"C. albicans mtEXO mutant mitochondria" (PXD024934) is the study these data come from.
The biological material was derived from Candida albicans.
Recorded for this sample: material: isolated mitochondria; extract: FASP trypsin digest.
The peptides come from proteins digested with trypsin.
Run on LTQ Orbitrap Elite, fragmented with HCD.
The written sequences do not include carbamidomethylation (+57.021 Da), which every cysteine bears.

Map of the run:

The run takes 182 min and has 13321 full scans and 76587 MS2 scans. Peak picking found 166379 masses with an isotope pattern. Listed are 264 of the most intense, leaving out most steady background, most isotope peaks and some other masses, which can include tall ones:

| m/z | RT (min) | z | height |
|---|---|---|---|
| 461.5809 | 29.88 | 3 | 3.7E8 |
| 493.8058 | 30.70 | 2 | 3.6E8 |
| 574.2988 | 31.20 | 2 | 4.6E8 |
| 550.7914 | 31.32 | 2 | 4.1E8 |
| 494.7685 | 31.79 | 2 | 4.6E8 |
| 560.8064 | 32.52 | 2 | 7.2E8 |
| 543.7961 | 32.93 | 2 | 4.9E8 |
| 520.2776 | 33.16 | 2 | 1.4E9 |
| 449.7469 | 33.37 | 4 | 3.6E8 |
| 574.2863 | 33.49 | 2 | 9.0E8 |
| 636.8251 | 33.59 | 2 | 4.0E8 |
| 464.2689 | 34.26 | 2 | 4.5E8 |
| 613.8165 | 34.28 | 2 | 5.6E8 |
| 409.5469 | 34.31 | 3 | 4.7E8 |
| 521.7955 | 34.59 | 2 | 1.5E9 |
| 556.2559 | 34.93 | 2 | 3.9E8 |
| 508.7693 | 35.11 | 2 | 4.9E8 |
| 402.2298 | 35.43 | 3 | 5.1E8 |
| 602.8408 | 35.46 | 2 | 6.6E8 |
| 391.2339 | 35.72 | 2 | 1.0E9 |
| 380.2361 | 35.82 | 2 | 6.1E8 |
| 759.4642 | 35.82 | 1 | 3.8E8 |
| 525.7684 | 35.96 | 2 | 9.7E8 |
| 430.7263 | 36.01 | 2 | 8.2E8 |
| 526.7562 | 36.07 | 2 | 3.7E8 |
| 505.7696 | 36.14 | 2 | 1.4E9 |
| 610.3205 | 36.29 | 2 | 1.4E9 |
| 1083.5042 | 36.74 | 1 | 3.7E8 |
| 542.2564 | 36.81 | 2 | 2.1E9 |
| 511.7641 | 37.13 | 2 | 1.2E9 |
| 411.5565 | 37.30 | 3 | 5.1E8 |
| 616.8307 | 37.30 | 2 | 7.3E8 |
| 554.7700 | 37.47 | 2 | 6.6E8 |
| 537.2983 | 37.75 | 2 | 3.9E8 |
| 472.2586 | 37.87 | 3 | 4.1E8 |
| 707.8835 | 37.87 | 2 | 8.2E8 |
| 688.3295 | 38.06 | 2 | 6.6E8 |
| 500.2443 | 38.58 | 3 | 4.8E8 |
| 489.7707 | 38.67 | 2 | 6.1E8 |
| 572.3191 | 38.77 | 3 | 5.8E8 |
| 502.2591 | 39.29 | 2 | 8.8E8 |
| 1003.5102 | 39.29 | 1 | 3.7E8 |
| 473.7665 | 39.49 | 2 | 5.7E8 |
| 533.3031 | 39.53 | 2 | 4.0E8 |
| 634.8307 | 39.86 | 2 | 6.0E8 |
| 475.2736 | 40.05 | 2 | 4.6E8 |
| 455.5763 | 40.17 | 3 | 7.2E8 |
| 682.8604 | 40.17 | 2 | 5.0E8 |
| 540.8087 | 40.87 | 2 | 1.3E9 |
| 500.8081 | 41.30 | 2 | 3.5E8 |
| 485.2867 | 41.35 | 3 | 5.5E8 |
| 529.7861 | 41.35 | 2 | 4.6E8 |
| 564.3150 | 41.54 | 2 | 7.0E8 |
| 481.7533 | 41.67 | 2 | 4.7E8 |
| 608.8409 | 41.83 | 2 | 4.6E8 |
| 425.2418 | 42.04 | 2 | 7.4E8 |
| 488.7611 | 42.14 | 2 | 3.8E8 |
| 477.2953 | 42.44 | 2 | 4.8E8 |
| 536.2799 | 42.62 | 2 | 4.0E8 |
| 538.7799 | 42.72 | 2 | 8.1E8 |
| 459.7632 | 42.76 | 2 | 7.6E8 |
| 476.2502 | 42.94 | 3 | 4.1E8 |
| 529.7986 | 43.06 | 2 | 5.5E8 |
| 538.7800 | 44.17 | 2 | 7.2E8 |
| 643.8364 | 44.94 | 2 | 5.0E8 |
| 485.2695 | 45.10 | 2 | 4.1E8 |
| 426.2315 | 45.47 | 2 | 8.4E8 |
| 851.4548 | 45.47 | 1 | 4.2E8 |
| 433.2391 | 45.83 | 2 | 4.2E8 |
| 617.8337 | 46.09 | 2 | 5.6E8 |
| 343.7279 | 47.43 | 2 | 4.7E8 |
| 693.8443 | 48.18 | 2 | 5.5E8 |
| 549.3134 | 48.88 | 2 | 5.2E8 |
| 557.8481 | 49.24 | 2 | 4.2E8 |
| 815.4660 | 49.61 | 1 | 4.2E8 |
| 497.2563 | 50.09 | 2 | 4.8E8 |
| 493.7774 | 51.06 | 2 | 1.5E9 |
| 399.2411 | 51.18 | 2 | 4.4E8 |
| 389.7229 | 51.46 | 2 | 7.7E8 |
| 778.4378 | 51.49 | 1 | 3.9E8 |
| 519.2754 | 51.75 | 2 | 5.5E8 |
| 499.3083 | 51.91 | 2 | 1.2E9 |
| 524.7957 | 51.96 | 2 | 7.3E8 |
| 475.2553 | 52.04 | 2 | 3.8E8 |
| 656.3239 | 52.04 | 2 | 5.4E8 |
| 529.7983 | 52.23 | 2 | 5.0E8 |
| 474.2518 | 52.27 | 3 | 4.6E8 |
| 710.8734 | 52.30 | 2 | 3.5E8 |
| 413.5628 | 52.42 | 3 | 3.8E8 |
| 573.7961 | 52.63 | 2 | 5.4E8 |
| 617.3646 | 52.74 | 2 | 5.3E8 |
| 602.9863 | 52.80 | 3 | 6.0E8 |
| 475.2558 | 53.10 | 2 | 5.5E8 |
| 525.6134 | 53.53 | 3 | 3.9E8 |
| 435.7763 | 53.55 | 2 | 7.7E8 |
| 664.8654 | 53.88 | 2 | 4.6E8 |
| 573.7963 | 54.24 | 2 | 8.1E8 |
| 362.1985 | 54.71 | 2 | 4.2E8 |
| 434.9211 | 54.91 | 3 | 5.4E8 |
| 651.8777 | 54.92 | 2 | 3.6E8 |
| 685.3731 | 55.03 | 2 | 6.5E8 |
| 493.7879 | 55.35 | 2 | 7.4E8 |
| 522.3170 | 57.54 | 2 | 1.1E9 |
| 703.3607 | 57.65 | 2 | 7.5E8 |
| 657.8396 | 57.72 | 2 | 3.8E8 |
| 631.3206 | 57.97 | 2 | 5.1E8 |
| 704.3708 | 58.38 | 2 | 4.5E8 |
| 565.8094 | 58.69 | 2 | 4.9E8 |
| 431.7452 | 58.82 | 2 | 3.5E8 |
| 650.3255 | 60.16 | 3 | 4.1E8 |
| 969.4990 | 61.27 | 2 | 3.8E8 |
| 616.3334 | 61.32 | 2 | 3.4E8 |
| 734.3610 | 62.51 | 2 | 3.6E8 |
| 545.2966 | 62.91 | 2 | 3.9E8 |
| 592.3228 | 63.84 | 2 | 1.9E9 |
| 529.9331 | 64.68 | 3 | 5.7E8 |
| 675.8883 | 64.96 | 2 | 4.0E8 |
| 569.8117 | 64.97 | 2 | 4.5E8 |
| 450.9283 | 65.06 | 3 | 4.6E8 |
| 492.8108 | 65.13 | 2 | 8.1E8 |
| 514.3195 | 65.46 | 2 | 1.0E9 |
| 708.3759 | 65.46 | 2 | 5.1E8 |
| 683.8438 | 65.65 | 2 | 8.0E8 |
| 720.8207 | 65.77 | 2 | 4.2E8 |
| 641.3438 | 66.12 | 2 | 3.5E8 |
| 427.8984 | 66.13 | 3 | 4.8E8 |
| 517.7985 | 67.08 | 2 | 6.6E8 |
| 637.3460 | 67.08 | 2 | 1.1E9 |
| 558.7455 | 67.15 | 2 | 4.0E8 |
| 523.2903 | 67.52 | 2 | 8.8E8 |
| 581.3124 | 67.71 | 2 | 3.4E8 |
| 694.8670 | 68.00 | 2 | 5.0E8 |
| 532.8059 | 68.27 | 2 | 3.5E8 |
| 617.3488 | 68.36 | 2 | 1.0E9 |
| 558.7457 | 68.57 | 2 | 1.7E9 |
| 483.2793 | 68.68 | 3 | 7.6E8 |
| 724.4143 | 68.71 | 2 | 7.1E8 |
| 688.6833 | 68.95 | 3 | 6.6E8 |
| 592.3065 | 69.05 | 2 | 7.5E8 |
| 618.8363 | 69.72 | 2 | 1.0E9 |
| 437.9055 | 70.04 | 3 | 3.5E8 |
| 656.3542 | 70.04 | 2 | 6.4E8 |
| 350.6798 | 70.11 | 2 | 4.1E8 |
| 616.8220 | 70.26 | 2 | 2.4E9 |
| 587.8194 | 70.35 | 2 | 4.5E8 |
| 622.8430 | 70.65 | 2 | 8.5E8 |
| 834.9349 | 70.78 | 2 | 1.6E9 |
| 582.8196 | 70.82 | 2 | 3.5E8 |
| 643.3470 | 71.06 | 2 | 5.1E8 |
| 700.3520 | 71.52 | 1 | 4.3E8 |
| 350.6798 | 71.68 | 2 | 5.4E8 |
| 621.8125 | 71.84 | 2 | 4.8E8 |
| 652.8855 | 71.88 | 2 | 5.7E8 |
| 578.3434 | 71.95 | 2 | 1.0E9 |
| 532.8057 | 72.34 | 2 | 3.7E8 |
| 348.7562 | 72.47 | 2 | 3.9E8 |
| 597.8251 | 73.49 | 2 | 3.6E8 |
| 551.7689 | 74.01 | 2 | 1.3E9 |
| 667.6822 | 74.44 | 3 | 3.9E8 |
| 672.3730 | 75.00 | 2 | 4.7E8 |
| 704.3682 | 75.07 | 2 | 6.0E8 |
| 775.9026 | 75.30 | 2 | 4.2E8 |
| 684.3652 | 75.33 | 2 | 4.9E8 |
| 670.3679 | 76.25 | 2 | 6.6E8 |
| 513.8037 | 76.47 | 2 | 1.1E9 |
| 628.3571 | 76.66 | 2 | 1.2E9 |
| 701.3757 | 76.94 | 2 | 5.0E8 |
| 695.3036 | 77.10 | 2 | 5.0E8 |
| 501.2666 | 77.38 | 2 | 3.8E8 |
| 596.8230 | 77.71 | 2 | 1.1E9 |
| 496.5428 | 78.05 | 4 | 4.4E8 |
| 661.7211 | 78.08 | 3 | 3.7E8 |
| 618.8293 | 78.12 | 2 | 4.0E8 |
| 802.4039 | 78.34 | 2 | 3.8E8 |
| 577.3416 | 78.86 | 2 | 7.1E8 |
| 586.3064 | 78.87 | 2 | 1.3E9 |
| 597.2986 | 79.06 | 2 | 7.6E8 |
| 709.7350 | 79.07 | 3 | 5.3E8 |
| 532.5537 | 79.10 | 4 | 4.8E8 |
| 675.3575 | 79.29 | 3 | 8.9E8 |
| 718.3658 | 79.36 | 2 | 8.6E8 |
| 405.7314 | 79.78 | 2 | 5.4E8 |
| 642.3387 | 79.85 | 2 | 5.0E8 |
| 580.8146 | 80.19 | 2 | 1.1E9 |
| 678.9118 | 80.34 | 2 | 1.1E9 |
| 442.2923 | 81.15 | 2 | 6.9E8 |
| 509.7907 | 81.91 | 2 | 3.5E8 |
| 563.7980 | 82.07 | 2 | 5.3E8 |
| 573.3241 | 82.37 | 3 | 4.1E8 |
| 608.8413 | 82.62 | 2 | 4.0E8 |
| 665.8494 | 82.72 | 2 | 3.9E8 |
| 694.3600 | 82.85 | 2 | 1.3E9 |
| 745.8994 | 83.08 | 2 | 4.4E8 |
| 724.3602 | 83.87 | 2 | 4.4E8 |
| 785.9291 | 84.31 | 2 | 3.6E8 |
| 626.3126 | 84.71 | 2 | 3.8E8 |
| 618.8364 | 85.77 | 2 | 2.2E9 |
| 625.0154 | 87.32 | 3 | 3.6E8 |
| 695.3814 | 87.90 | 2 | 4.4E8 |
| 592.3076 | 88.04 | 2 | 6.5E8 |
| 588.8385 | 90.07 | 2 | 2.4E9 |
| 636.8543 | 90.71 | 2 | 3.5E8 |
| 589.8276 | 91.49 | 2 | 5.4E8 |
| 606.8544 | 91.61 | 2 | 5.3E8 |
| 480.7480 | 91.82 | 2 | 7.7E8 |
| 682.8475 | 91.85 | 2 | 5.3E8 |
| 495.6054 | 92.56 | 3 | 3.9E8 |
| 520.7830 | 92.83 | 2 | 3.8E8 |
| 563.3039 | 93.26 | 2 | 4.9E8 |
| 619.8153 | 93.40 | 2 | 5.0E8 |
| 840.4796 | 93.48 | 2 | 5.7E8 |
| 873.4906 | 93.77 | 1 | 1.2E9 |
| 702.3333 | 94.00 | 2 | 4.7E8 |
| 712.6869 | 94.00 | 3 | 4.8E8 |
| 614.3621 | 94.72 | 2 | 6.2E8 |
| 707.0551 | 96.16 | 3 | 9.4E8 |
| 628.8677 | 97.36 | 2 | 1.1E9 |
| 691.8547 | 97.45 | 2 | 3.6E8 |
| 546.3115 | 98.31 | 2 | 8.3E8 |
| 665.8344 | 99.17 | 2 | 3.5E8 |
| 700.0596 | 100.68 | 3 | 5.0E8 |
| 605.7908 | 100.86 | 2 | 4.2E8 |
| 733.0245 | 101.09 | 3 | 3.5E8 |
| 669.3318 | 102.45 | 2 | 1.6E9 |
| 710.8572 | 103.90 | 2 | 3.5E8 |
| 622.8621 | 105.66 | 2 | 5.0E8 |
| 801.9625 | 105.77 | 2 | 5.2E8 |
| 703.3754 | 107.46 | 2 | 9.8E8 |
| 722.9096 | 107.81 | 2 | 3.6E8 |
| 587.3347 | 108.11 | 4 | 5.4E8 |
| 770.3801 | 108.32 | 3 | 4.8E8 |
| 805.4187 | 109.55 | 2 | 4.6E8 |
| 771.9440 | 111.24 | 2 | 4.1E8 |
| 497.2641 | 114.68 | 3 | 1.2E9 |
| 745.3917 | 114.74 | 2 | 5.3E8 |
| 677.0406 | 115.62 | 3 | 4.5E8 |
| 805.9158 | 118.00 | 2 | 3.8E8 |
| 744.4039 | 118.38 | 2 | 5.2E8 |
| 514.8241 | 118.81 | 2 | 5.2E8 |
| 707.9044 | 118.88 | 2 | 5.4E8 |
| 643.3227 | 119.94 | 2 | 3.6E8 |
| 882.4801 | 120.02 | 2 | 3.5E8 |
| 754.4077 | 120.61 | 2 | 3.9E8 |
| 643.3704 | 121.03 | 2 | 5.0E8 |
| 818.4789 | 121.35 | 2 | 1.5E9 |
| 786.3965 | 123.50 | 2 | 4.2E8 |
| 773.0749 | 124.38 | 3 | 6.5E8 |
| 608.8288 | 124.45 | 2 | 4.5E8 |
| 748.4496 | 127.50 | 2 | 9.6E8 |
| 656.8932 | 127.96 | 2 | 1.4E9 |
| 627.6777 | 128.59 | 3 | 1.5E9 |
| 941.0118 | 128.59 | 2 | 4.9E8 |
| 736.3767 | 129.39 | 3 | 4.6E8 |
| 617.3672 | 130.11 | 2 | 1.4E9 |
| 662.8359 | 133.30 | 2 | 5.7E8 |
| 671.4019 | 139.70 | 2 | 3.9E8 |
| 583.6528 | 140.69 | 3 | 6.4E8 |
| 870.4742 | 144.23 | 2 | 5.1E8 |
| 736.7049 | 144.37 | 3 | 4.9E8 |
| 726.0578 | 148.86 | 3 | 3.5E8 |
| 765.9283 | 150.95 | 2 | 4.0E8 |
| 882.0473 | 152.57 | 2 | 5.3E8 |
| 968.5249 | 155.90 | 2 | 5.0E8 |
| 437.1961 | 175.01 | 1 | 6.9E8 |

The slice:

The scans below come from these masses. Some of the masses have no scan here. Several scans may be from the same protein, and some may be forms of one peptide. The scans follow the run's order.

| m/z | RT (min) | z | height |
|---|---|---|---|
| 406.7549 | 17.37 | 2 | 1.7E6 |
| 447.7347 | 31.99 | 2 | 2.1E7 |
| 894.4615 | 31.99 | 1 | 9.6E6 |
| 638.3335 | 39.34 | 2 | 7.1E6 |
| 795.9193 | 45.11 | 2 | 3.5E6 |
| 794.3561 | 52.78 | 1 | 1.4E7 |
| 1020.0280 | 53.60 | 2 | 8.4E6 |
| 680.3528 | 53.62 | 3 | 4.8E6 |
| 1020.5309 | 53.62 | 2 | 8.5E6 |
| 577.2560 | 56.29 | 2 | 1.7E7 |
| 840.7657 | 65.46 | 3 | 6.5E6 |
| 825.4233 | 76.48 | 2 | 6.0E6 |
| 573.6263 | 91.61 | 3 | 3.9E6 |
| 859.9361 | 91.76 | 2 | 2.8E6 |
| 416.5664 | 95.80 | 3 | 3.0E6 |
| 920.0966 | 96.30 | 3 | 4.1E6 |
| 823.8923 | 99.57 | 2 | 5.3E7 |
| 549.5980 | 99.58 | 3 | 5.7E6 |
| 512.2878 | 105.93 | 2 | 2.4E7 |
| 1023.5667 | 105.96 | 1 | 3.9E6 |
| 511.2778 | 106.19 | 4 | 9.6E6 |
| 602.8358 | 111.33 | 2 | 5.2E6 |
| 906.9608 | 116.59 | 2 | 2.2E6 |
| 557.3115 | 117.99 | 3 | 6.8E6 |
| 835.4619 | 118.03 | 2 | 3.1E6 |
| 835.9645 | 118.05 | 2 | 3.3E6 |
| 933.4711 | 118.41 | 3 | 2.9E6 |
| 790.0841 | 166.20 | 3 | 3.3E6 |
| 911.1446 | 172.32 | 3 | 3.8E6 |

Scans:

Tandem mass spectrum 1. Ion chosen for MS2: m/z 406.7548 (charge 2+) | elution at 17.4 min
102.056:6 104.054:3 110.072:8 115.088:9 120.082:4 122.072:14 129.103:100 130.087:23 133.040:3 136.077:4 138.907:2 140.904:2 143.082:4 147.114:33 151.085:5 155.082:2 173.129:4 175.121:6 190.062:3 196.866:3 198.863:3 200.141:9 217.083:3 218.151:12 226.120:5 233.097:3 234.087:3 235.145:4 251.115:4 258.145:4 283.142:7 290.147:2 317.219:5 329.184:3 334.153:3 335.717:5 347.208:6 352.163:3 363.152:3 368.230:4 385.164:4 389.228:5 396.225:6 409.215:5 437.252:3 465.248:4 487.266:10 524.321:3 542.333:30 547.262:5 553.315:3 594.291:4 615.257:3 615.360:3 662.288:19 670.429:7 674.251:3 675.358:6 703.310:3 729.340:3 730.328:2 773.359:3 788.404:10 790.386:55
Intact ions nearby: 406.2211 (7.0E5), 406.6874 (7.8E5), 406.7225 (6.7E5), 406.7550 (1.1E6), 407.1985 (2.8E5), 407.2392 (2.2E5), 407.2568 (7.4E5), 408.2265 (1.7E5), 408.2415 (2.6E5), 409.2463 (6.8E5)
Matched peaks: 115.088 (a2); 129.103 (y1-H2O); 130.087 (y1-NH3); 143.082 (b2); 147.114 (y1); 283.142 (internal PQG); 317.219 (y3); 335.717 (y6++); 368.230 (b4); 396.225 (internal PQGI); 542.333 (y5); 553.315 (b6); 670.429 (y6)
Proposed peptides:
#1 AAKPQGIK (90%)
Protein: Nat2p (NAT2, A0A1D8PG06)

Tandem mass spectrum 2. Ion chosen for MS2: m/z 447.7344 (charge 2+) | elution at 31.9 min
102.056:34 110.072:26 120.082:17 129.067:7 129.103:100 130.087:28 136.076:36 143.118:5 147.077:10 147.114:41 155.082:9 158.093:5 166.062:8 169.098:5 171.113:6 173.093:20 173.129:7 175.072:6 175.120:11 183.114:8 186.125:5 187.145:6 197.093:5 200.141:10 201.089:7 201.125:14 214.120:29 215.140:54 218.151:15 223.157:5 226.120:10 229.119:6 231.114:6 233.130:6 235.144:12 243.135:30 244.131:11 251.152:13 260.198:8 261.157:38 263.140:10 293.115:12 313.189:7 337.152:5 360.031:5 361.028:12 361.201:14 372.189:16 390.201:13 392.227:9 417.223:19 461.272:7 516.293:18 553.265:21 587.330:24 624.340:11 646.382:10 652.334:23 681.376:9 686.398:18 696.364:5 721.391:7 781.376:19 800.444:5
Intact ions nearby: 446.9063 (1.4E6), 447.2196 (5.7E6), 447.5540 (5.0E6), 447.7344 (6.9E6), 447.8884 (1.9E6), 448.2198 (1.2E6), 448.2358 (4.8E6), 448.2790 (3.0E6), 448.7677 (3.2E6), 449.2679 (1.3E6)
Matched peaks: 102.056 (immonium E); 129.103 (y1-H2O); 130.087 (y1-NH3); 136.076 (immonium Y); 147.114 (y1); 215.140 (a2); 243.135 (b2); 244.131 (y2-NH3); 261.157 (y2); 372.189 (y3-H2O); 390.201 (y3); 553.265 (y4); 652.334 (y5); 781.376 (y6)
Proposed peptides:
#1 IEVYENK (99%)
Protein: Nat2p (NAT2, A0A1D8PG06)

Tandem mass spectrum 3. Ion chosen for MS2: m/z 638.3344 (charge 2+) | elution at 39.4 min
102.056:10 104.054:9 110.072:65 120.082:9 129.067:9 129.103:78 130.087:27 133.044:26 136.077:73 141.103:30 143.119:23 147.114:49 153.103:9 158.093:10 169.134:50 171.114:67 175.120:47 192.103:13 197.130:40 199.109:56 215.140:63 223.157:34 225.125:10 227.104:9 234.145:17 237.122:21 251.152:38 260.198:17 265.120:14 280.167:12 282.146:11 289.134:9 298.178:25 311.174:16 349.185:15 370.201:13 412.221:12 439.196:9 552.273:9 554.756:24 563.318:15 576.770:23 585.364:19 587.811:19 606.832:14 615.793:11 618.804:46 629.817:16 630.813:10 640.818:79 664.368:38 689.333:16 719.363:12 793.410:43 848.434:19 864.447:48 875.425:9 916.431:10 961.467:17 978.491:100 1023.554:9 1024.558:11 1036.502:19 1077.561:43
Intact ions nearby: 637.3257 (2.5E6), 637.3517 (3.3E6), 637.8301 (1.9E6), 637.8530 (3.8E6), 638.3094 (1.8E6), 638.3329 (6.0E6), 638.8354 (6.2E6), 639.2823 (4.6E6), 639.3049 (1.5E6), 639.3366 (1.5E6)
Matched peaks: 102.056 (immonium E); 158.093 (y1-NH3); 171.114 (a2); 175.120 (y1); 199.109 (b2); 280.167 (b3-H2O); 298.178 (b3); 311.174 (internal PVN); 349.185 (y3); 412.221 (b4); 563.318 (y5); 587.811 (y11++); 629.817 (precursor-NH3++); 664.368 (y6); 793.410 (y7); 864.447 (y8); 961.467 (y9-NH3); 978.491 (y9); 1077.561 (y10)
Proposed peptides:
#1 TPVNAETTISSR (99%)
Protein: Superoxide dismutase 1 copper chaperone (CCS1, Q59WC0)

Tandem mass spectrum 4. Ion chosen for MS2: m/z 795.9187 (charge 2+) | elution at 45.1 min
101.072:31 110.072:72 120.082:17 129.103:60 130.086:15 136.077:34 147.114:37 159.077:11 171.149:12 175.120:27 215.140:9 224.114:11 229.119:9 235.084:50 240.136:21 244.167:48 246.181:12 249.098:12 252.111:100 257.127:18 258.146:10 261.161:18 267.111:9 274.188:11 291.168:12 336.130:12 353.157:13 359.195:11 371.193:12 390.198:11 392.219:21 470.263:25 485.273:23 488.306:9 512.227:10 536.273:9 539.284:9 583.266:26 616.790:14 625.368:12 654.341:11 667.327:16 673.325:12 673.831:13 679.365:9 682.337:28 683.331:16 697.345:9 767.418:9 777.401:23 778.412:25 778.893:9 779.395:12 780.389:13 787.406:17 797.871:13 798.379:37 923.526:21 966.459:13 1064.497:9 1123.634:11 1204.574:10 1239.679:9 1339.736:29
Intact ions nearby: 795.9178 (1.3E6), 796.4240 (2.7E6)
Matched peaks: 101.072 (immonium Q); 110.072 (immonium H); 129.103 (y1-H2O); 130.086 (y1-NH3); 147.114 (y1); 224.114 (a2); 235.084 (b2-NH3); 240.136 (internal SIG-H2O); 246.181 (y2); 252.111 (b2); 258.146 (internal SIG); 336.130 (b3-NH3); 353.157 (b3); 488.306 (y4); 616.790 (b11++); 625.368 (y5); 673.325 (b12++); 673.831 (b12++ M+1); 787.406 (precursor-NH3++); 923.526 (y8); 966.459 (b9); 1123.634 (y10); 1339.736 (y12)
Proposed peptides:
#1 NHTDSIGIQHELVK (99%)
Protein: Phosphatidylinositol 4-kinase PIK1alpha (PIKALPHA, Q9UW20)

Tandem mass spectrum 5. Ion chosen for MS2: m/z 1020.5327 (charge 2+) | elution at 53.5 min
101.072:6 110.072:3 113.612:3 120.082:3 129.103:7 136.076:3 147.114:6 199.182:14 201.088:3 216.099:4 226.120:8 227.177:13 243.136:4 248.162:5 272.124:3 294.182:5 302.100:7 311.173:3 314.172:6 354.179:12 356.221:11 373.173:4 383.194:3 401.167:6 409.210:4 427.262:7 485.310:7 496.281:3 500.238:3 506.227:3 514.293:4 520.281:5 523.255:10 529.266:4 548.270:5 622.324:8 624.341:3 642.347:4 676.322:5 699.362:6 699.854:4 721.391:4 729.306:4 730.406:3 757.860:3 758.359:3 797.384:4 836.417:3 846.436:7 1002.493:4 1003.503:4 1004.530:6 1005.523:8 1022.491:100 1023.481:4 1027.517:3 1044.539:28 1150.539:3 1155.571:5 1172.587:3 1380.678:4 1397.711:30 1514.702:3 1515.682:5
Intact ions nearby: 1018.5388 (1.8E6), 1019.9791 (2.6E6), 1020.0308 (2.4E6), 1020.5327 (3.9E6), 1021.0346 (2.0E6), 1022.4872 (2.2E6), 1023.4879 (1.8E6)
Matched peaks: 101.072 (immonium Q); 129.103 (y1-H2O); 147.114 (y1); 199.182 (a2); 227.177 (b2); 248.162 (y2); 314.172 (internal IEA); 354.179 (internal QPQ); 356.221 (b3); 427.262 (b4); 496.281 (b5-H2O); 514.293 (b5); 548.270 (y5); 624.341 (b6-H2O); 642.347 (b6); 699.362 (y13++); 721.391 (b7-H2O); 846.436 (y8); 1027.517 (y10-NH3); 1044.539 (y10); 1155.571 (y11-NH3); 1172.587 (y11); 1380.678 (y13-NH3); 1397.711 (y13)
Proposed peptides:
#1 IIEASQPQQPTGLQNADTK selected as M+1 (99%)
Protein: 26S proteasome regulatory subunit 7 homolog (FOB64_006222, A0A8H6BTV7)

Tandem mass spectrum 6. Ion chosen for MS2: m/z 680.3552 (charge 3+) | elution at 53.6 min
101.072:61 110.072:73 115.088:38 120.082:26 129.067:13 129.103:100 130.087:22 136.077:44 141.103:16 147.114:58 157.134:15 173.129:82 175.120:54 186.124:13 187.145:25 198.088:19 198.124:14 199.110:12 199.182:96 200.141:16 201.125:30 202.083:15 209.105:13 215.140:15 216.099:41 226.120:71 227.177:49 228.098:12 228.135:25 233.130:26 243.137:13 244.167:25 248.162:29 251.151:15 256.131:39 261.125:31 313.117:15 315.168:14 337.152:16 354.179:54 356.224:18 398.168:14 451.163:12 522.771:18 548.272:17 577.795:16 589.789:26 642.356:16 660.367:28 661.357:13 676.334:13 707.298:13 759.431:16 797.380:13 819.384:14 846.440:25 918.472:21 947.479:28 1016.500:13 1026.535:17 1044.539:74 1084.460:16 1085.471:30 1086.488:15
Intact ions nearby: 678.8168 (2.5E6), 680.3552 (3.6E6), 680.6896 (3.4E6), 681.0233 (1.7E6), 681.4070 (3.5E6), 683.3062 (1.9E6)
Matched peaks: 101.072 (immonium Q); 129.103 (y1-H2O); 130.087 (y1-NH3); 147.114 (y1); 199.182 (a2); 209.105 (y4-NH3++); 227.177 (b2); 248.162 (y2); 256.131 (internal PTG); 354.179 (internal QPQ); 356.224 (b3); 522.771 (y10++); 548.272 (y5); 577.795 (y11-H2O++); 642.356 (b6); 676.334 (y6); 846.440 (y8); 947.479 (y9); 1026.535 (y10-H2O); 1044.539 (y10)
Proposed peptides:
#1 IIEASQPQQPTGLQNADTK (99%)
Protein: 26S proteasome regulatory subunit 7 homolog (FOB64_006222, A0A8H6BTV7)

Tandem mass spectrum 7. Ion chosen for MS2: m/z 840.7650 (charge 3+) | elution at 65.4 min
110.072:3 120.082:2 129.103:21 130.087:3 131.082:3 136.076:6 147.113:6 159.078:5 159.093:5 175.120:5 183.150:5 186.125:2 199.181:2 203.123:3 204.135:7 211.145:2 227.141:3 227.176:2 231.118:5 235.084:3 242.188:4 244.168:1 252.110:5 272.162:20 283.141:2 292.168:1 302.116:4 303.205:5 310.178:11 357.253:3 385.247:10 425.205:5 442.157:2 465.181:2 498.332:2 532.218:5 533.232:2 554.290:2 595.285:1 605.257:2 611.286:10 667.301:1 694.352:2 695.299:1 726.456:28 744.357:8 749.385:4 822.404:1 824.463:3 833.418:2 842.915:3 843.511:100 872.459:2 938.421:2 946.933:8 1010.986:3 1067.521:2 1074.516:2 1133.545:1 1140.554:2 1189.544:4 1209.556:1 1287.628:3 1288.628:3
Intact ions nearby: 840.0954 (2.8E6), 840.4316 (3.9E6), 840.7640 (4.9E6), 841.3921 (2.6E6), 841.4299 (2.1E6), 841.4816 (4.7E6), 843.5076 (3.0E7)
Matched peaks: no ion series assigned
Proposed peptides: unidentified

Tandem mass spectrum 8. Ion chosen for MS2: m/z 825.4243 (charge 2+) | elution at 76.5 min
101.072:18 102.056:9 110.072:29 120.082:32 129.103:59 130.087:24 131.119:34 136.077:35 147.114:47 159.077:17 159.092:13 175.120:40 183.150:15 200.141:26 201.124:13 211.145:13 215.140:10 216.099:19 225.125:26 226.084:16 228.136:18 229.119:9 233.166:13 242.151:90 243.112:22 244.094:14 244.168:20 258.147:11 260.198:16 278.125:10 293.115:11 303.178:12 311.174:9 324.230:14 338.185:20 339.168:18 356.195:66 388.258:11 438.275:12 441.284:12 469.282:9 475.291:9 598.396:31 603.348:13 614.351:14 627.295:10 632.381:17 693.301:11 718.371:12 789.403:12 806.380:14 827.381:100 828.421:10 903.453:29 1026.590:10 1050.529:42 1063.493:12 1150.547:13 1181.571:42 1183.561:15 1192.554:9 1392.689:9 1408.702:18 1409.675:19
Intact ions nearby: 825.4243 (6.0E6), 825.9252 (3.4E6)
Matched peaks: 101.072 (immonium Q); 120.082 (immonium F); 129.103 (y1-H2O); 130.087 (y1-NH3); 147.114 (y1); 225.125 (b2-NH3); 242.151 (b2); 338.185 (b3-H2O); 339.168 (b3-NH3); 356.195 (b3); 441.284 (a4); 469.282 (b4); 475.291 (y4); 603.348 (y5); 718.371 (y6); 789.403 (y7); 903.453 (y8); 1050.529 (y9); 1181.571 (y10); 1408.702 (y12)
Proposed peptides:
#1 IQNIMFNADQQTVK (99%)
Protein: Phosphatidylinositol 4-kinase PIK1alpha (PIKALPHA, Q9UW20)

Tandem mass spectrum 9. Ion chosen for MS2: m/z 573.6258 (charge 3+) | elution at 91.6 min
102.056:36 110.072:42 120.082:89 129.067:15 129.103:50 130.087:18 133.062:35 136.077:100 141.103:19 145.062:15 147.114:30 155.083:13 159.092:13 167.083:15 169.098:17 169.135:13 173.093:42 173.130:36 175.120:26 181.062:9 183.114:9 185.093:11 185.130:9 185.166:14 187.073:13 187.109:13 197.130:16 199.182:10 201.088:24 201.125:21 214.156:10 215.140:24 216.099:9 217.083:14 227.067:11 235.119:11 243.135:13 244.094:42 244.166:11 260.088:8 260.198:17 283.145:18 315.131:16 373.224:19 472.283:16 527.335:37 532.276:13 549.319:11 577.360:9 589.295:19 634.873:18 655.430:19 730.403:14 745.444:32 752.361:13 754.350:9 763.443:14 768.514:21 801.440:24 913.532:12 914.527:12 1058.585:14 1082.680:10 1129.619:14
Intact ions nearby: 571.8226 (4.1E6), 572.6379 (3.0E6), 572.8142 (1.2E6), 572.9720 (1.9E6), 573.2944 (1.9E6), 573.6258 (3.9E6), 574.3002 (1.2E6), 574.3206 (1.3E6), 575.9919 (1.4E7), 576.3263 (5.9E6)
Matched peaks: 110.072 (immonium H); 120.082 (immonium F); 129.103 (y1-H2O); 130.087 (y1-NH3); 136.077 (immonium Y); 145.062 (b2); 147.114 (y1); 187.109 (y2-NH3); 260.088 (b3); 532.276 (y6); 589.295 (y7); 752.361 (y8); 754.350 (b7)
Proposed peptides:
#1 SGDFPHLLVYGPSGSGK selected as M+1 (90%)
Protein: Replication factor C subunit 5 (RFC5, A0A1D8PG80)

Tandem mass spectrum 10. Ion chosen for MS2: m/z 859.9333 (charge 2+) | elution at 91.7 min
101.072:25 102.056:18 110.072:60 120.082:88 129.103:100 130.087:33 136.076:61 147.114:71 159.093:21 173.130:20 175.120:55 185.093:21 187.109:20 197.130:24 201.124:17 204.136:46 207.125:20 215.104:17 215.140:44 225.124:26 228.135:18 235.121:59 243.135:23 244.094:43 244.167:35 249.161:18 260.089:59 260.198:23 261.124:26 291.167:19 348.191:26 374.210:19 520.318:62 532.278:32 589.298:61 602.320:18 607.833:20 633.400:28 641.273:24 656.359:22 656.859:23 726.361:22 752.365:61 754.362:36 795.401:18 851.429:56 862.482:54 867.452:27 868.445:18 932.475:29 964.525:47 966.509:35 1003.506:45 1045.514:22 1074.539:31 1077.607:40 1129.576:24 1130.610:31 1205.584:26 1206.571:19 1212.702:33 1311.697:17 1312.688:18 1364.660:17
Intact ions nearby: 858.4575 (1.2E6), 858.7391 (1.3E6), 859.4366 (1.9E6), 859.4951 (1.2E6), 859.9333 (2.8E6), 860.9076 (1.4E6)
Matched peaks: 110.072 (immonium H); 120.082 (immonium F); 129.103 (y1-H2O); 130.087 (y1-NH3); 136.076 (immonium Y); 147.114 (y1); 185.093 (internal PS); 187.109 (y2-NH3); 204.136 (y2); 207.125 (internal PH-CO); 235.121 (internal PH); 260.089 (b3); 291.167 (y3); 348.191 (y4); 532.278 (y6); 589.298 (y7); 607.833 (y12++); 641.273 (b6); 656.359 (y13++); 656.859 (y13++ M+1); 726.361 (a7); 752.365 (y8); 754.362 (b7); 851.429 (y9); 867.452 (b8); 964.525 (y10); 966.509 (b9); 1077.607 (y11); 1129.576 (b10); 1311.697 (y13)
Proposed peptides:
#1 SGDFPHLLVYGPSGSGK selected as M+1 (99%)
Protein: Replication factor C subunit 5 (RFC5, A0A1D8PG80)

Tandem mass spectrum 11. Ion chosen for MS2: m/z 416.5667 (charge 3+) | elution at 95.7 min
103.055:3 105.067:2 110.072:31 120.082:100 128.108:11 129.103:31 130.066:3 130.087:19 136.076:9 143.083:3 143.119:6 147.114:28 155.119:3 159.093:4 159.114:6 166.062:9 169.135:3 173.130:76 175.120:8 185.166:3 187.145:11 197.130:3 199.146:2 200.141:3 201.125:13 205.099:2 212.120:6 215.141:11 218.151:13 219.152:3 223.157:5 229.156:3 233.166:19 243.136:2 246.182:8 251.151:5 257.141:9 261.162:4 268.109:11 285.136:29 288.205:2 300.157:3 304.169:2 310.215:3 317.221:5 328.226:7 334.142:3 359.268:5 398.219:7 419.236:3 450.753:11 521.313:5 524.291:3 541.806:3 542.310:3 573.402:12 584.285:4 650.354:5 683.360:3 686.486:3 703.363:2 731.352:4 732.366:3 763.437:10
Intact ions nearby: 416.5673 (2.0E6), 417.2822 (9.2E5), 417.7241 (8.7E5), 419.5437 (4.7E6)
Matched peaks: 110.072 (immonium H); 120.082 (immonium F); 129.103 (y1-H2O); 130.087 (y1-NH3); 147.114 (y1); 159.114 (y3++); 173.130 (a2); 200.141 (y2-H2O); 201.125 (b2); 205.099 (internal GF); 215.141 (internal LE-CO); 218.151 (y2); 223.157 (internal HL-CO); 243.136 (internal LE); 251.151 (internal HL); 257.141 (internal FH-CO); 261.162 (y5++); 285.136 (internal FH); 300.157 (internal LEG); 304.169 (internal GFV); 317.221 (y3); 334.142 (internal EGF); 398.219 (internal IFH); 450.753 (y8++); 521.313 (y5); 524.291 (y9++); 650.354 (y6); 763.437 (y7)
Proposed peptides:
#1 SIFHLEGFVAK (99%)
Protein: Replication factor C subunit 5 (RFC5, A0A1D8PG80)

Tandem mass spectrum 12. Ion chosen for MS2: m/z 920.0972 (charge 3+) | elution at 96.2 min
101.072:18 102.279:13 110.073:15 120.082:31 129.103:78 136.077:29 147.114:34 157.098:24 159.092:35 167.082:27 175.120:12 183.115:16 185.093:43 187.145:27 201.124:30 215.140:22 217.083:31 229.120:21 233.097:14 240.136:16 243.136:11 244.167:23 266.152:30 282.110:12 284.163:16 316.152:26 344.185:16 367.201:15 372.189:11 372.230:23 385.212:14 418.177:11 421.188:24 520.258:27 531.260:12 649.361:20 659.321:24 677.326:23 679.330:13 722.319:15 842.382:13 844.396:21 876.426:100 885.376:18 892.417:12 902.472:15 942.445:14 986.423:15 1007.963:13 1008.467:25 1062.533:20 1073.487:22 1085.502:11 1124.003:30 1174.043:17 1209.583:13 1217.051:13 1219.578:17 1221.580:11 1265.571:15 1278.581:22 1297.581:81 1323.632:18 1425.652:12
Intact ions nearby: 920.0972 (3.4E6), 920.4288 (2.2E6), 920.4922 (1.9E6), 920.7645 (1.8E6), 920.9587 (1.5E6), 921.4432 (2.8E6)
Matched peaks: 129.103 (y1-H2O); 136.077 (immonium Y); 147.114 (y1); 201.124 (a2); 229.120 (b2); 266.152 (internal PSV-H2O); 284.163 (internal PSV); 316.152 (internal DVT); 385.212 (internal PSVT); 421.188 (y4); 520.258 (y5); 722.319 (y7); 842.382 (y15++); 885.376 (y8); 942.445 (y17++); 986.423 (y9); 1007.963 (y18++); 1008.467 (y18++ M+1); 1073.487 (y19++); 1085.502 (y10); 1124.003 (y20++); 1217.051 (y22++); 1265.571 (y23++); 1297.581 (y12); 1425.652 (y13)
Proposed peptides:
#1 IDPSVTMMTVEEKPDVTYSDVGGCK (99%)
Protein: 26S proteasome regulatory subunit 7 homolog (FOB64_006222, A0A8H6BTV7)

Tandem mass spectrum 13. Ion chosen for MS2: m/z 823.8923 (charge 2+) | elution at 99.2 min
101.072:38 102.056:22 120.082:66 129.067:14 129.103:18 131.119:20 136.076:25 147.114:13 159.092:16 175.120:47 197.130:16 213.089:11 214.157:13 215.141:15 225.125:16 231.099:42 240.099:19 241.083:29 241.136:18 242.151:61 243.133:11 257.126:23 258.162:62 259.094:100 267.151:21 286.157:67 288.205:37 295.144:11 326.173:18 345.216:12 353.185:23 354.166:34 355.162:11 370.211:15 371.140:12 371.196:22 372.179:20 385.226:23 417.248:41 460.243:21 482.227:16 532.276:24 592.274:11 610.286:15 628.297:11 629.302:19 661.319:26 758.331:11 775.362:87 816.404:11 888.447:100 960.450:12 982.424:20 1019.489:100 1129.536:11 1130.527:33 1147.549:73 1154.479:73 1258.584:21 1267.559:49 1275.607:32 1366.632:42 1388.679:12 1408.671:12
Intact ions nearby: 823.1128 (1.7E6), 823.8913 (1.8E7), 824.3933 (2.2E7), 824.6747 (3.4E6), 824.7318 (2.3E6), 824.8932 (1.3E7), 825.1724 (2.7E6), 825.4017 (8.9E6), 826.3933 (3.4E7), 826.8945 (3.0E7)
Matched peaks: 101.072 (immonium Q); 102.056 (a1); 175.120 (y1); 214.157 (internal LQ-CO); 215.141 (internal EL-CO); 225.125 (internal EL-H2O); 231.099 (a2); 241.083 (b2-H2O); 242.151 (internal LQ); 243.133 (internal EL); 257.126 (internal QQ); 259.094 (b2); 288.205 (y2); 353.185 (internal ELQ-H2O); 354.166 (b3-H2O); 370.211 (internal LQQ); 371.196 (internal ELQ); 372.179 (b3); 417.248 (y3); 482.227 (b4-H2O); 532.276 (y4); 610.286 (b5-H2O); 628.297 (b5); 629.302 (y10-H2O++); 661.319 (y5); 758.331 (y6-NH3); 775.362 (y6); 888.447 (y7); 1019.489 (y8); 1129.536 (y9-H2O); 1130.527 (y9-NH3); 1147.549 (y9); 1258.584 (y10-NH3); 1275.607 (y10)
Proposed peptides:
#1 EELQQMLNEDELR (99%)
Protein: ADP-ribosylation factor (ARF2, Q5AND9)

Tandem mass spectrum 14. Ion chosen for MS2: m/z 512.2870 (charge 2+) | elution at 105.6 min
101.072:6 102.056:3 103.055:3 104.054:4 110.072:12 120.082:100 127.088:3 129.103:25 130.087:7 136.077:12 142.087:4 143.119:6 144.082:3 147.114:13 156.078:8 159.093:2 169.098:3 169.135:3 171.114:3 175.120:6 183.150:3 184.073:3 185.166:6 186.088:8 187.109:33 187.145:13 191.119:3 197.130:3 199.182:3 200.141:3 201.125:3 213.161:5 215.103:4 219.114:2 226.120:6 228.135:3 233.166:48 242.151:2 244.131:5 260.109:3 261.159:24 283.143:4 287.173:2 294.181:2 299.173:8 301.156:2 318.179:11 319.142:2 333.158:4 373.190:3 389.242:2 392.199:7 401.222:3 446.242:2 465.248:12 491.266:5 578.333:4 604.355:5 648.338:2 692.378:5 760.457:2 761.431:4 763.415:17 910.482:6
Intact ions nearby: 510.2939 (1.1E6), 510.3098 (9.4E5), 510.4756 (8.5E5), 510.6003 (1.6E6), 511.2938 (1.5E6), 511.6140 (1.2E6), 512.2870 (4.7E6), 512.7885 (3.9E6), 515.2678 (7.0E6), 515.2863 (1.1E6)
Matched peaks: 120.082 (immonium F); 129.103 (y1-H2O); 130.087 (y1-NH3); 147.114 (y1); 186.088 (internal AN); 191.119 (internal FA-CO); 200.141 (internal NL-CO); 219.114 (internal FA); 228.135 (internal NL); 233.166 (a2); 244.131 (y2-NH3); 261.159 (b2); 299.173 (internal ANL); 301.156 (y3-NH3); 318.179 (y3); 319.142 (internal FGN); 333.158 (internal FAN); 446.242 (b4); 465.248 (y4); 578.333 (y5); 692.378 (y6); 763.415 (b7); 910.482 (y8)
Proposed peptides:
#1 LFANLFGNK (99%)
Protein: ADP-ribosylation factor (ARF2, Q5AND9)

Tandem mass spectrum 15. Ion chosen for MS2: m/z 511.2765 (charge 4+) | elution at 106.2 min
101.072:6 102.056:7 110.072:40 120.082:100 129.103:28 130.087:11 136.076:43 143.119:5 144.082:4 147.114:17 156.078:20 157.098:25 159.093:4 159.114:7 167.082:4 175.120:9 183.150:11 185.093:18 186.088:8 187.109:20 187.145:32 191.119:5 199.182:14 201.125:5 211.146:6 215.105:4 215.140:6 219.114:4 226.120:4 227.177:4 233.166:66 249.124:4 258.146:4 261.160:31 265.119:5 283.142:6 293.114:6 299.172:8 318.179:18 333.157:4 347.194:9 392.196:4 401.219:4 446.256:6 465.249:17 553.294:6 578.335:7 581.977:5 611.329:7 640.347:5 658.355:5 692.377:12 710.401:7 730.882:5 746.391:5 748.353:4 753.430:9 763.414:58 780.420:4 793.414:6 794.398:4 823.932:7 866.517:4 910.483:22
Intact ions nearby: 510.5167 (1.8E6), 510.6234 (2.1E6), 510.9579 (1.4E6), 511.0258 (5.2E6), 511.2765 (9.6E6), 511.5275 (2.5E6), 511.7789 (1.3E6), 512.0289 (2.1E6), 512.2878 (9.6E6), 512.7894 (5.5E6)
Matched peaks: 102.056 (immonium E); 110.072 (immonium H); 129.103 (y1-H2O); 130.087 (y1-NH3); 147.114 (y1); 183.150 (a2); 211.146 (b2); 258.146 (y2-H2O); 347.194 (y3); 581.977 (y16+++); 640.347 (y6); 692.377 (b13-H2O++); 730.882 (y13++); 753.430 (y7); 780.420 (y14++); 823.932 (y15++); 866.517 (y8)
Proposed peptides:
#1 IPSPSVDDINHILGHVAEK selected as M+1 (99%)
Protein: Replication factor C subunit 5 (RFC5, A0A1D8PG80)

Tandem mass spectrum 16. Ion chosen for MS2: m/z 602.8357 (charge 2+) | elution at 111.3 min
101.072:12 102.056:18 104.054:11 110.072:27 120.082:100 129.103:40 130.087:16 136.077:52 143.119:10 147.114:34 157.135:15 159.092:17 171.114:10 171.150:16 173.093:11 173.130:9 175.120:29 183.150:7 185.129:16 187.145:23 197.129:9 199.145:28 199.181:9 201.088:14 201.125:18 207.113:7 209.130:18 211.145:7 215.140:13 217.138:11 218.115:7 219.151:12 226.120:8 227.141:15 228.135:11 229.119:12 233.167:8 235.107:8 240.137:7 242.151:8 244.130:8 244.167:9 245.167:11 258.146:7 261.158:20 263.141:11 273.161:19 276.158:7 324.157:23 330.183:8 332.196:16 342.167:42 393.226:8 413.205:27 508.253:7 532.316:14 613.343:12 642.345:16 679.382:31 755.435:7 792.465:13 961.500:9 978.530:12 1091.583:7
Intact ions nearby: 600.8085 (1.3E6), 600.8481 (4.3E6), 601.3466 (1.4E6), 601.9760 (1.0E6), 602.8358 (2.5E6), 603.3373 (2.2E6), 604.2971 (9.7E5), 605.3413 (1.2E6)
Matched peaks: no ion series assigned
Proposed peptides: unknown

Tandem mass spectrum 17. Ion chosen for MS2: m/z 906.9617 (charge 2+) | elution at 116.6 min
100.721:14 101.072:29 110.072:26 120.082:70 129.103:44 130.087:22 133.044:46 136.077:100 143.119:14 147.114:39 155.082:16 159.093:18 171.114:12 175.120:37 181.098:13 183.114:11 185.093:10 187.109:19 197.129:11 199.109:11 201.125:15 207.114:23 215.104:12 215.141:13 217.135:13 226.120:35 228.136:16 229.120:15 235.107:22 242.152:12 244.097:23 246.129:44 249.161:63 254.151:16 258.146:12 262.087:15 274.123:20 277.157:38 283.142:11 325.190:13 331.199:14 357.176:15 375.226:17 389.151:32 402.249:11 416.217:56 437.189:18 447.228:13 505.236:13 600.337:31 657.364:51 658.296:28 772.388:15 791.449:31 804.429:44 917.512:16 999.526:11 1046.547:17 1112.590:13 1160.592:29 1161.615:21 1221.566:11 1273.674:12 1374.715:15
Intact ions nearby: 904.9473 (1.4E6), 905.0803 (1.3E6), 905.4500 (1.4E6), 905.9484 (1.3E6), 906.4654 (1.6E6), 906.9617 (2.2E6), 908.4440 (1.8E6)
Matched peaks: 101.072 (immonium Q); 120.082 (immonium F); 129.103 (y1-H2O); 130.087 (y1-NH3); 133.044 (immonium C(cam)); 136.077 (immonium Y); 147.114 (y1); 249.161 (a2); 258.146 (y2-H2O); 277.157 (b2); 283.142 (internal GPQ); 325.190 (internal PQV); 357.176 (internal LNE); 375.226 (y3); 437.189 (b3); 447.228 (internal EIFG); 600.337 (y5); 657.364 (y6); 804.429 (y7); 917.512 (y8); 1046.547 (y9); 1160.592 (y10); 1273.674 (y11); 1374.715 (y12)
Proposed peptides:
#1 IYCTLNEIFGPQVEK selected as M+2 (99%)
Protein: Replication factor C subunit 5 (RFC5, A0A1D8PG80)

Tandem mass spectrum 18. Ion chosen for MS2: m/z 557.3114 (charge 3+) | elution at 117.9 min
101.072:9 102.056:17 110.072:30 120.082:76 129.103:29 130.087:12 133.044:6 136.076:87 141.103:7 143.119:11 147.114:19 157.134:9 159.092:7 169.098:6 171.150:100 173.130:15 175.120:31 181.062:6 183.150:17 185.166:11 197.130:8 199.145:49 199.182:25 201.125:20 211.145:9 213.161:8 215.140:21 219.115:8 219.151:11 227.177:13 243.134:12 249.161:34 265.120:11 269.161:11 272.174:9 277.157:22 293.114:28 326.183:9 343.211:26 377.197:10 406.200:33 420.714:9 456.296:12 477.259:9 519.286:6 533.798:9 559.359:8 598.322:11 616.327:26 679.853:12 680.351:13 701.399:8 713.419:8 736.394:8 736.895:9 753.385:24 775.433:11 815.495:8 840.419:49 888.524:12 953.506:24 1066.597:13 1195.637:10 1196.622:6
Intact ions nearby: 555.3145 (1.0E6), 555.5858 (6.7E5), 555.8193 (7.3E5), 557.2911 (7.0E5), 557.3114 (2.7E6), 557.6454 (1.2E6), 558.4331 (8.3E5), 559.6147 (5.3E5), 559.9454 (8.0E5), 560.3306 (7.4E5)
Matched peaks: 102.056 (immonium E); 110.072 (immonium H); 133.044 (immonium C(cam)); 136.076 (immonium Y); 141.103 (internal PA-CO); 169.098 (internal PA); 171.150 (a2); 173.130 (internal LS-CO); 175.120 (y1); 183.150 (internal IP-CO); 185.166 (internal VL-CO); 199.145 (b2); 199.182 (internal LL-CO); 201.125 (internal LS); 211.145 (internal IP); 213.161 (internal VL); 215.140 (internal EL-CO); 227.177 (internal LL); 243.134 (internal EL); 249.161 (internal LY-CO); 265.120 (internal YE-CO); 277.157 (internal LY); 293.114 (internal YE); 326.183 (y3-NH3); 343.211 (y3); 377.197 (y6++); 406.200 (internal LYE); 420.714 (y7++); 456.296 (y4); 477.259 (y8++); 519.286 (internal LYEL); 533.798 (y9++); 598.322 (y10++); 616.327 (y5); 679.853 (y11++); 680.351 (y11++ M+1); 736.394 (y12++); 736.895 (y12++ M+1); 753.385 (y6); 840.419 (y7); 953.506 (y8); 1066.597 (y9); 1195.637 (y10); 1196.622 (b10-H2O)
Proposed peptides:
#1 VVLYELLSHCIPAR (99%)
Protein: Replication factor C subunit 5 (RFC5, A0A1D8PG80)

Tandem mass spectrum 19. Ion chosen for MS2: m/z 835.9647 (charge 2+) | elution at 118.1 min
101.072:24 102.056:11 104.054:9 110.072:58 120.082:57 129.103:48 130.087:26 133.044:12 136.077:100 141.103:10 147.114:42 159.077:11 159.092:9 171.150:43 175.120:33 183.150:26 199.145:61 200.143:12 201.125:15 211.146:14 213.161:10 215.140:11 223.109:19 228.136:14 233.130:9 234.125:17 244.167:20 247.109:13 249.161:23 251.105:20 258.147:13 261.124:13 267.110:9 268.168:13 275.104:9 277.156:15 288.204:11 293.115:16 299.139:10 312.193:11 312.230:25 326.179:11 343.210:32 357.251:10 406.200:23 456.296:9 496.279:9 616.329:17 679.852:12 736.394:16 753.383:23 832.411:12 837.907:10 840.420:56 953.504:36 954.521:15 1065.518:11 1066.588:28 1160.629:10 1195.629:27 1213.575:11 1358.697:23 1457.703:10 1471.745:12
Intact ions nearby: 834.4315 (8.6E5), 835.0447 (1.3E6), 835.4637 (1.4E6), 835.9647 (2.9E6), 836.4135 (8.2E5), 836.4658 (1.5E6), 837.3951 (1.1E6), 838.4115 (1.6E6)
Matched peaks: 102.056 (immonium E); 110.072 (immonium H); 133.044 (immonium C(cam)); 136.077 (immonium Y); 171.150 (a2); 175.120 (y1); 183.150 (internal IP-CO); 199.145 (b2); 201.125 (internal LS); 211.146 (internal IP); 213.161 (internal VL); 249.161 (internal LY-CO); 275.104 (internal YE-H2O); 277.156 (internal LY); 293.115 (internal YE); 312.230 (b3); 343.210 (y3); 406.200 (internal LYE); 456.296 (y4); 616.329 (y5); 679.852 (y11++); 736.394 (y12++); 753.383 (y6); 840.420 (y7); 953.504 (y8); 1066.588 (y9); 1195.629 (y10); 1358.697 (y11)
Proposed peptides:
#1 VVLYELLSHCIPAR selected as M+1 (99%)
Protein: Replication factor C subunit 5 (RFC5, A0A1D8PG80)

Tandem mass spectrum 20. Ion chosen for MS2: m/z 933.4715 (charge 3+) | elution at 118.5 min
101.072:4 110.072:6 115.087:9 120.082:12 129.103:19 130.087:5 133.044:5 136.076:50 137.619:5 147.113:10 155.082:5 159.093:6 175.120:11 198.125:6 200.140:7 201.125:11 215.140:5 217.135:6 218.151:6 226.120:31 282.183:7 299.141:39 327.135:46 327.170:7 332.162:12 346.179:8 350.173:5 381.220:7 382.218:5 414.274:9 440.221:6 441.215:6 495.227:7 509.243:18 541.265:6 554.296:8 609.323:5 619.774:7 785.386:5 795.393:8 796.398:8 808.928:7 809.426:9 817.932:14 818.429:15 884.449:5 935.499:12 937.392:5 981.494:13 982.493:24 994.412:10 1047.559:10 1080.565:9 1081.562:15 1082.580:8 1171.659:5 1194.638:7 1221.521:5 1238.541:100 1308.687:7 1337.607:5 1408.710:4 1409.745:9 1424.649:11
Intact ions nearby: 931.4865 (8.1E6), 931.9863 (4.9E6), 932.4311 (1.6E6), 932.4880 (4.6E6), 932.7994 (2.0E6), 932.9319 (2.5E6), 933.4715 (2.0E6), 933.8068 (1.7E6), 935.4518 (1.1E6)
Matched peaks: 101.072 (immonium Q); 110.072 (immonium H); 120.082 (immonium F); 129.103 (y1-H2O); 130.087 (y1-NH3); 133.044 (immonium C(cam)); 147.113 (y1); 327.170 (b4-NH3); 785.386 (b9); 884.449 (b10); 1047.559 (y9)
Proposed peptides:
#1 GTGKPDSAAVCILESFDPNDIQHPVK selected as M+3 (60%)
Protein: Superoxide dismutase 1 copper chaperone (CCS1, Q59WC0), if the peptide is right

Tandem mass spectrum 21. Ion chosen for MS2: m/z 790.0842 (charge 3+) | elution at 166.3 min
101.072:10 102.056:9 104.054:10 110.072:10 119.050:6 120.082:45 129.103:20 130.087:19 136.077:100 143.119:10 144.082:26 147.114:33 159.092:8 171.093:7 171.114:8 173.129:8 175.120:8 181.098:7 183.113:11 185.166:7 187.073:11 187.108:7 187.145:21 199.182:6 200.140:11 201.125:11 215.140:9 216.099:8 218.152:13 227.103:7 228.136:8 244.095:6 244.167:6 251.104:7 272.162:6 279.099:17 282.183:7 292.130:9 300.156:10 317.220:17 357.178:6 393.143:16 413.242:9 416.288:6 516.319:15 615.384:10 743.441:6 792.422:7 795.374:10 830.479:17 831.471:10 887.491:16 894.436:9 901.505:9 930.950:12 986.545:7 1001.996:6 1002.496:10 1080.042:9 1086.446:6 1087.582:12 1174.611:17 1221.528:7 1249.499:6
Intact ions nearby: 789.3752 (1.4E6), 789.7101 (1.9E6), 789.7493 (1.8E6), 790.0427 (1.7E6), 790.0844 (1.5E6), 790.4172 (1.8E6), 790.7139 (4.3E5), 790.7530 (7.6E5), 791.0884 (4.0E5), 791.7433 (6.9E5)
Matched peaks: no ion series assigned
Proposed peptides: no confident match
Several fragments fit a peptide of similar m/z: YQDAGLFVISVSGEASQVAQGIK [z=3] - 147.114 (y1); 292.130 (b2); 317.220 (y3); 615.384 (y6); 743.441 (y7); 830.479 (y8); 894.436 (b8); 901.505 (y9); 1087.582 (y11); 1174.611 (y12)

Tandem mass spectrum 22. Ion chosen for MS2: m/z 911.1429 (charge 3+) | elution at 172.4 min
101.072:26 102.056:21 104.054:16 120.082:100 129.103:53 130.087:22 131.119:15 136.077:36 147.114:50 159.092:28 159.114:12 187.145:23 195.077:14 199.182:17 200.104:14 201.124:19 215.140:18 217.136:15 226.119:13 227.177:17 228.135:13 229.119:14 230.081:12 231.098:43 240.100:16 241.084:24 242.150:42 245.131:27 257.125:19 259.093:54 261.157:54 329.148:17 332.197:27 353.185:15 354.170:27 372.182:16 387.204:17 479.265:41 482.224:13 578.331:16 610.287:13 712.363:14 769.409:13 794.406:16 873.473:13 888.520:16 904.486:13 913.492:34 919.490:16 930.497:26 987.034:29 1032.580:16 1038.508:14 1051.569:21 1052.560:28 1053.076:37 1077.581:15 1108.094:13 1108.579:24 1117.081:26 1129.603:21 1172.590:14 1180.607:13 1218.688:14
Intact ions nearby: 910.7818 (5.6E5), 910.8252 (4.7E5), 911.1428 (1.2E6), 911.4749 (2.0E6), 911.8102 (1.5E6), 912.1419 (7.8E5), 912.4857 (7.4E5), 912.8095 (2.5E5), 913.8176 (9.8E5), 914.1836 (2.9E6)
Matched peaks: 101.072 (immonium Q); 102.056 (a1); 104.054 (immonium M); 120.082 (immonium F); 129.103 (y1-H2O); 130.087 (y1-NH3); 147.114 (y1); 199.182 (internal LL-CO); 217.136 (internal ML-CO); 227.177 (internal LL); 228.135 (internal LN); 231.098 (a2); 241.084 (b2-H2O); 242.150 (internal LQ); 245.131 (internal ML); 257.125 (internal QQ); 259.093 (b2); 261.157 (y2); 332.197 (y3); 354.170 (b3-H2O); 372.182 (b3); 479.265 (y4); 482.224 (b4-H2O); 578.331 (y5); 610.287 (b5-H2O); 873.473 (y15++); 930.497 (y16++); 987.034 (y17++); 1052.560 (y18++); 1108.094 (y19-NH3++); 1180.607 (y20++)
Proposed peptides:
#1 EELQQMLNEDELRDALLLVFANK (99%)
Protein: ADP-ribosylation factor (ARF2, Q5AND9)

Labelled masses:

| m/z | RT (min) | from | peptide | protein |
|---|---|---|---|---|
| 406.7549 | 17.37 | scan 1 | AAKPQGIK | NAT2 |
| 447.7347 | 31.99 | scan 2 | IEVYENK | NAT2 |
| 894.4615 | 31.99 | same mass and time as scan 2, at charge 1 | IEVYENK | NAT2 |
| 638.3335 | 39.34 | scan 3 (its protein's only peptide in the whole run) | TPVNAETTISSR | CCS1 (rests on one peptide) |
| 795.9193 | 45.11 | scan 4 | NHTDSIGIQHELVK | PIKALPHA |
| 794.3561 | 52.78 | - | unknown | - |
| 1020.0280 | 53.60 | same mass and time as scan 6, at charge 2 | IIEASQPQQPTGLQNADTK | 26S proteasome regulatory subunit 7 homolog (A0A8H6BTV7) |
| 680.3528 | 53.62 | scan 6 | IIEASQPQQPTGLQNADTK | 26S proteasome regulatory subunit 7 homolog (A0A8H6BTV7) |
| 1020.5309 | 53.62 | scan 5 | IIEASQPQQPTGLQNADTK selected as M+1 | 26S proteasome regulatory subunit 7 homolog (A0A8H6BTV7) |
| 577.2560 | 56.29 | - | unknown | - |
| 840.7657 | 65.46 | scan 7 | unknown | - |
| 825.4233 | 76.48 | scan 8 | IQNIMFNADQQTVK | PIKALPHA |
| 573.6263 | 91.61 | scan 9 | SGDFPHLLVYGPSGSGK selected as M+1 | RFC5 |
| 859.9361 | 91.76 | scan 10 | SGDFPHLLVYGPSGSGK selected as M+1 | RFC5 |
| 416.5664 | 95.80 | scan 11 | SIFHLEGFVAK | RFC5 |
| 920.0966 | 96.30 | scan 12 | IDPSVTMMTVEEKPDVTYSDVGGCK | 26S proteasome regulatory subunit 7 homolog (A0A8H6BTV7) |
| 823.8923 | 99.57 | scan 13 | EELQQMLNEDELR | ARF2 |
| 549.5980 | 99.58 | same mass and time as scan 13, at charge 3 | EELQQMLNEDELR | ARF2 |
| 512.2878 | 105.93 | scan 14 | LFANLFGNK | ARF2 |
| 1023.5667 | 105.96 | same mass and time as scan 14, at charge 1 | LFANLFGNK | ARF2 |
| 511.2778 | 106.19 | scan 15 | IPSPSVDDINHILGHVAEK selected as M+1 | RFC5 |
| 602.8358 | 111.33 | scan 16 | unknown | - |
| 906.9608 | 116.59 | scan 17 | IYCTLNEIFGPQVEK selected as M+2 | RFC5 |
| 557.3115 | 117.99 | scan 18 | VVLYELLSHCIPAR | RFC5 |
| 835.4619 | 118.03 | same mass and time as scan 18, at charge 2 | VVLYELLSHCIPAR | RFC5 |
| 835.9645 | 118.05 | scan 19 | VVLYELLSHCIPAR selected as M+1 | RFC5 |
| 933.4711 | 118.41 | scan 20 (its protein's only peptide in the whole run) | GTGKPDSAAVCILESFDPNDIQHPVK selected as M+3 (uncertain) | CCS1, if the peptide is right (rests on one peptide) |
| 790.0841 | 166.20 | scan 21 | unknown | - |
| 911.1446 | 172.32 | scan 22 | EELQQMLNEDELRDALLLVFANK | ARF2 |

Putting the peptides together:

- Scans 1 and 2: 2 peptides of Nat2p (NAT2, A0A1D8PG06). These scans cover residues 29-36 and 73-79 of its 212 residues.
- Scans 4 and 8: 2 peptides of Phosphatidylinositol 4-kinase PIK1alpha (PIKALPHA, Q9UW20). These scans cover residues 33-46 and 125-138 of its 977 residues.
- Scans 5, 6 and 12: 2 peptides of 26S proteasome regulatory subunit 7 homolog (FOB64_006222, A0A8H6BTV7). These scans cover residues 618-636 and 685-709 of its 961 residues.
- Scans 9, 10, 11, 15, 17, 18 and 19: 5 peptides of Replication factor C subunit 5 (RFC5, A0A1D8PG80). These scans cover residues 32-48, 52-66, 188-206, 289-302 and 343-353 of its 362 residues.
- Scans 13, 14 and 22: 3 peptides of ADP-ribosylation factor (ARF2, Q5AND9). These scans cover residues 8-16 and 105-127 of its 181 residues.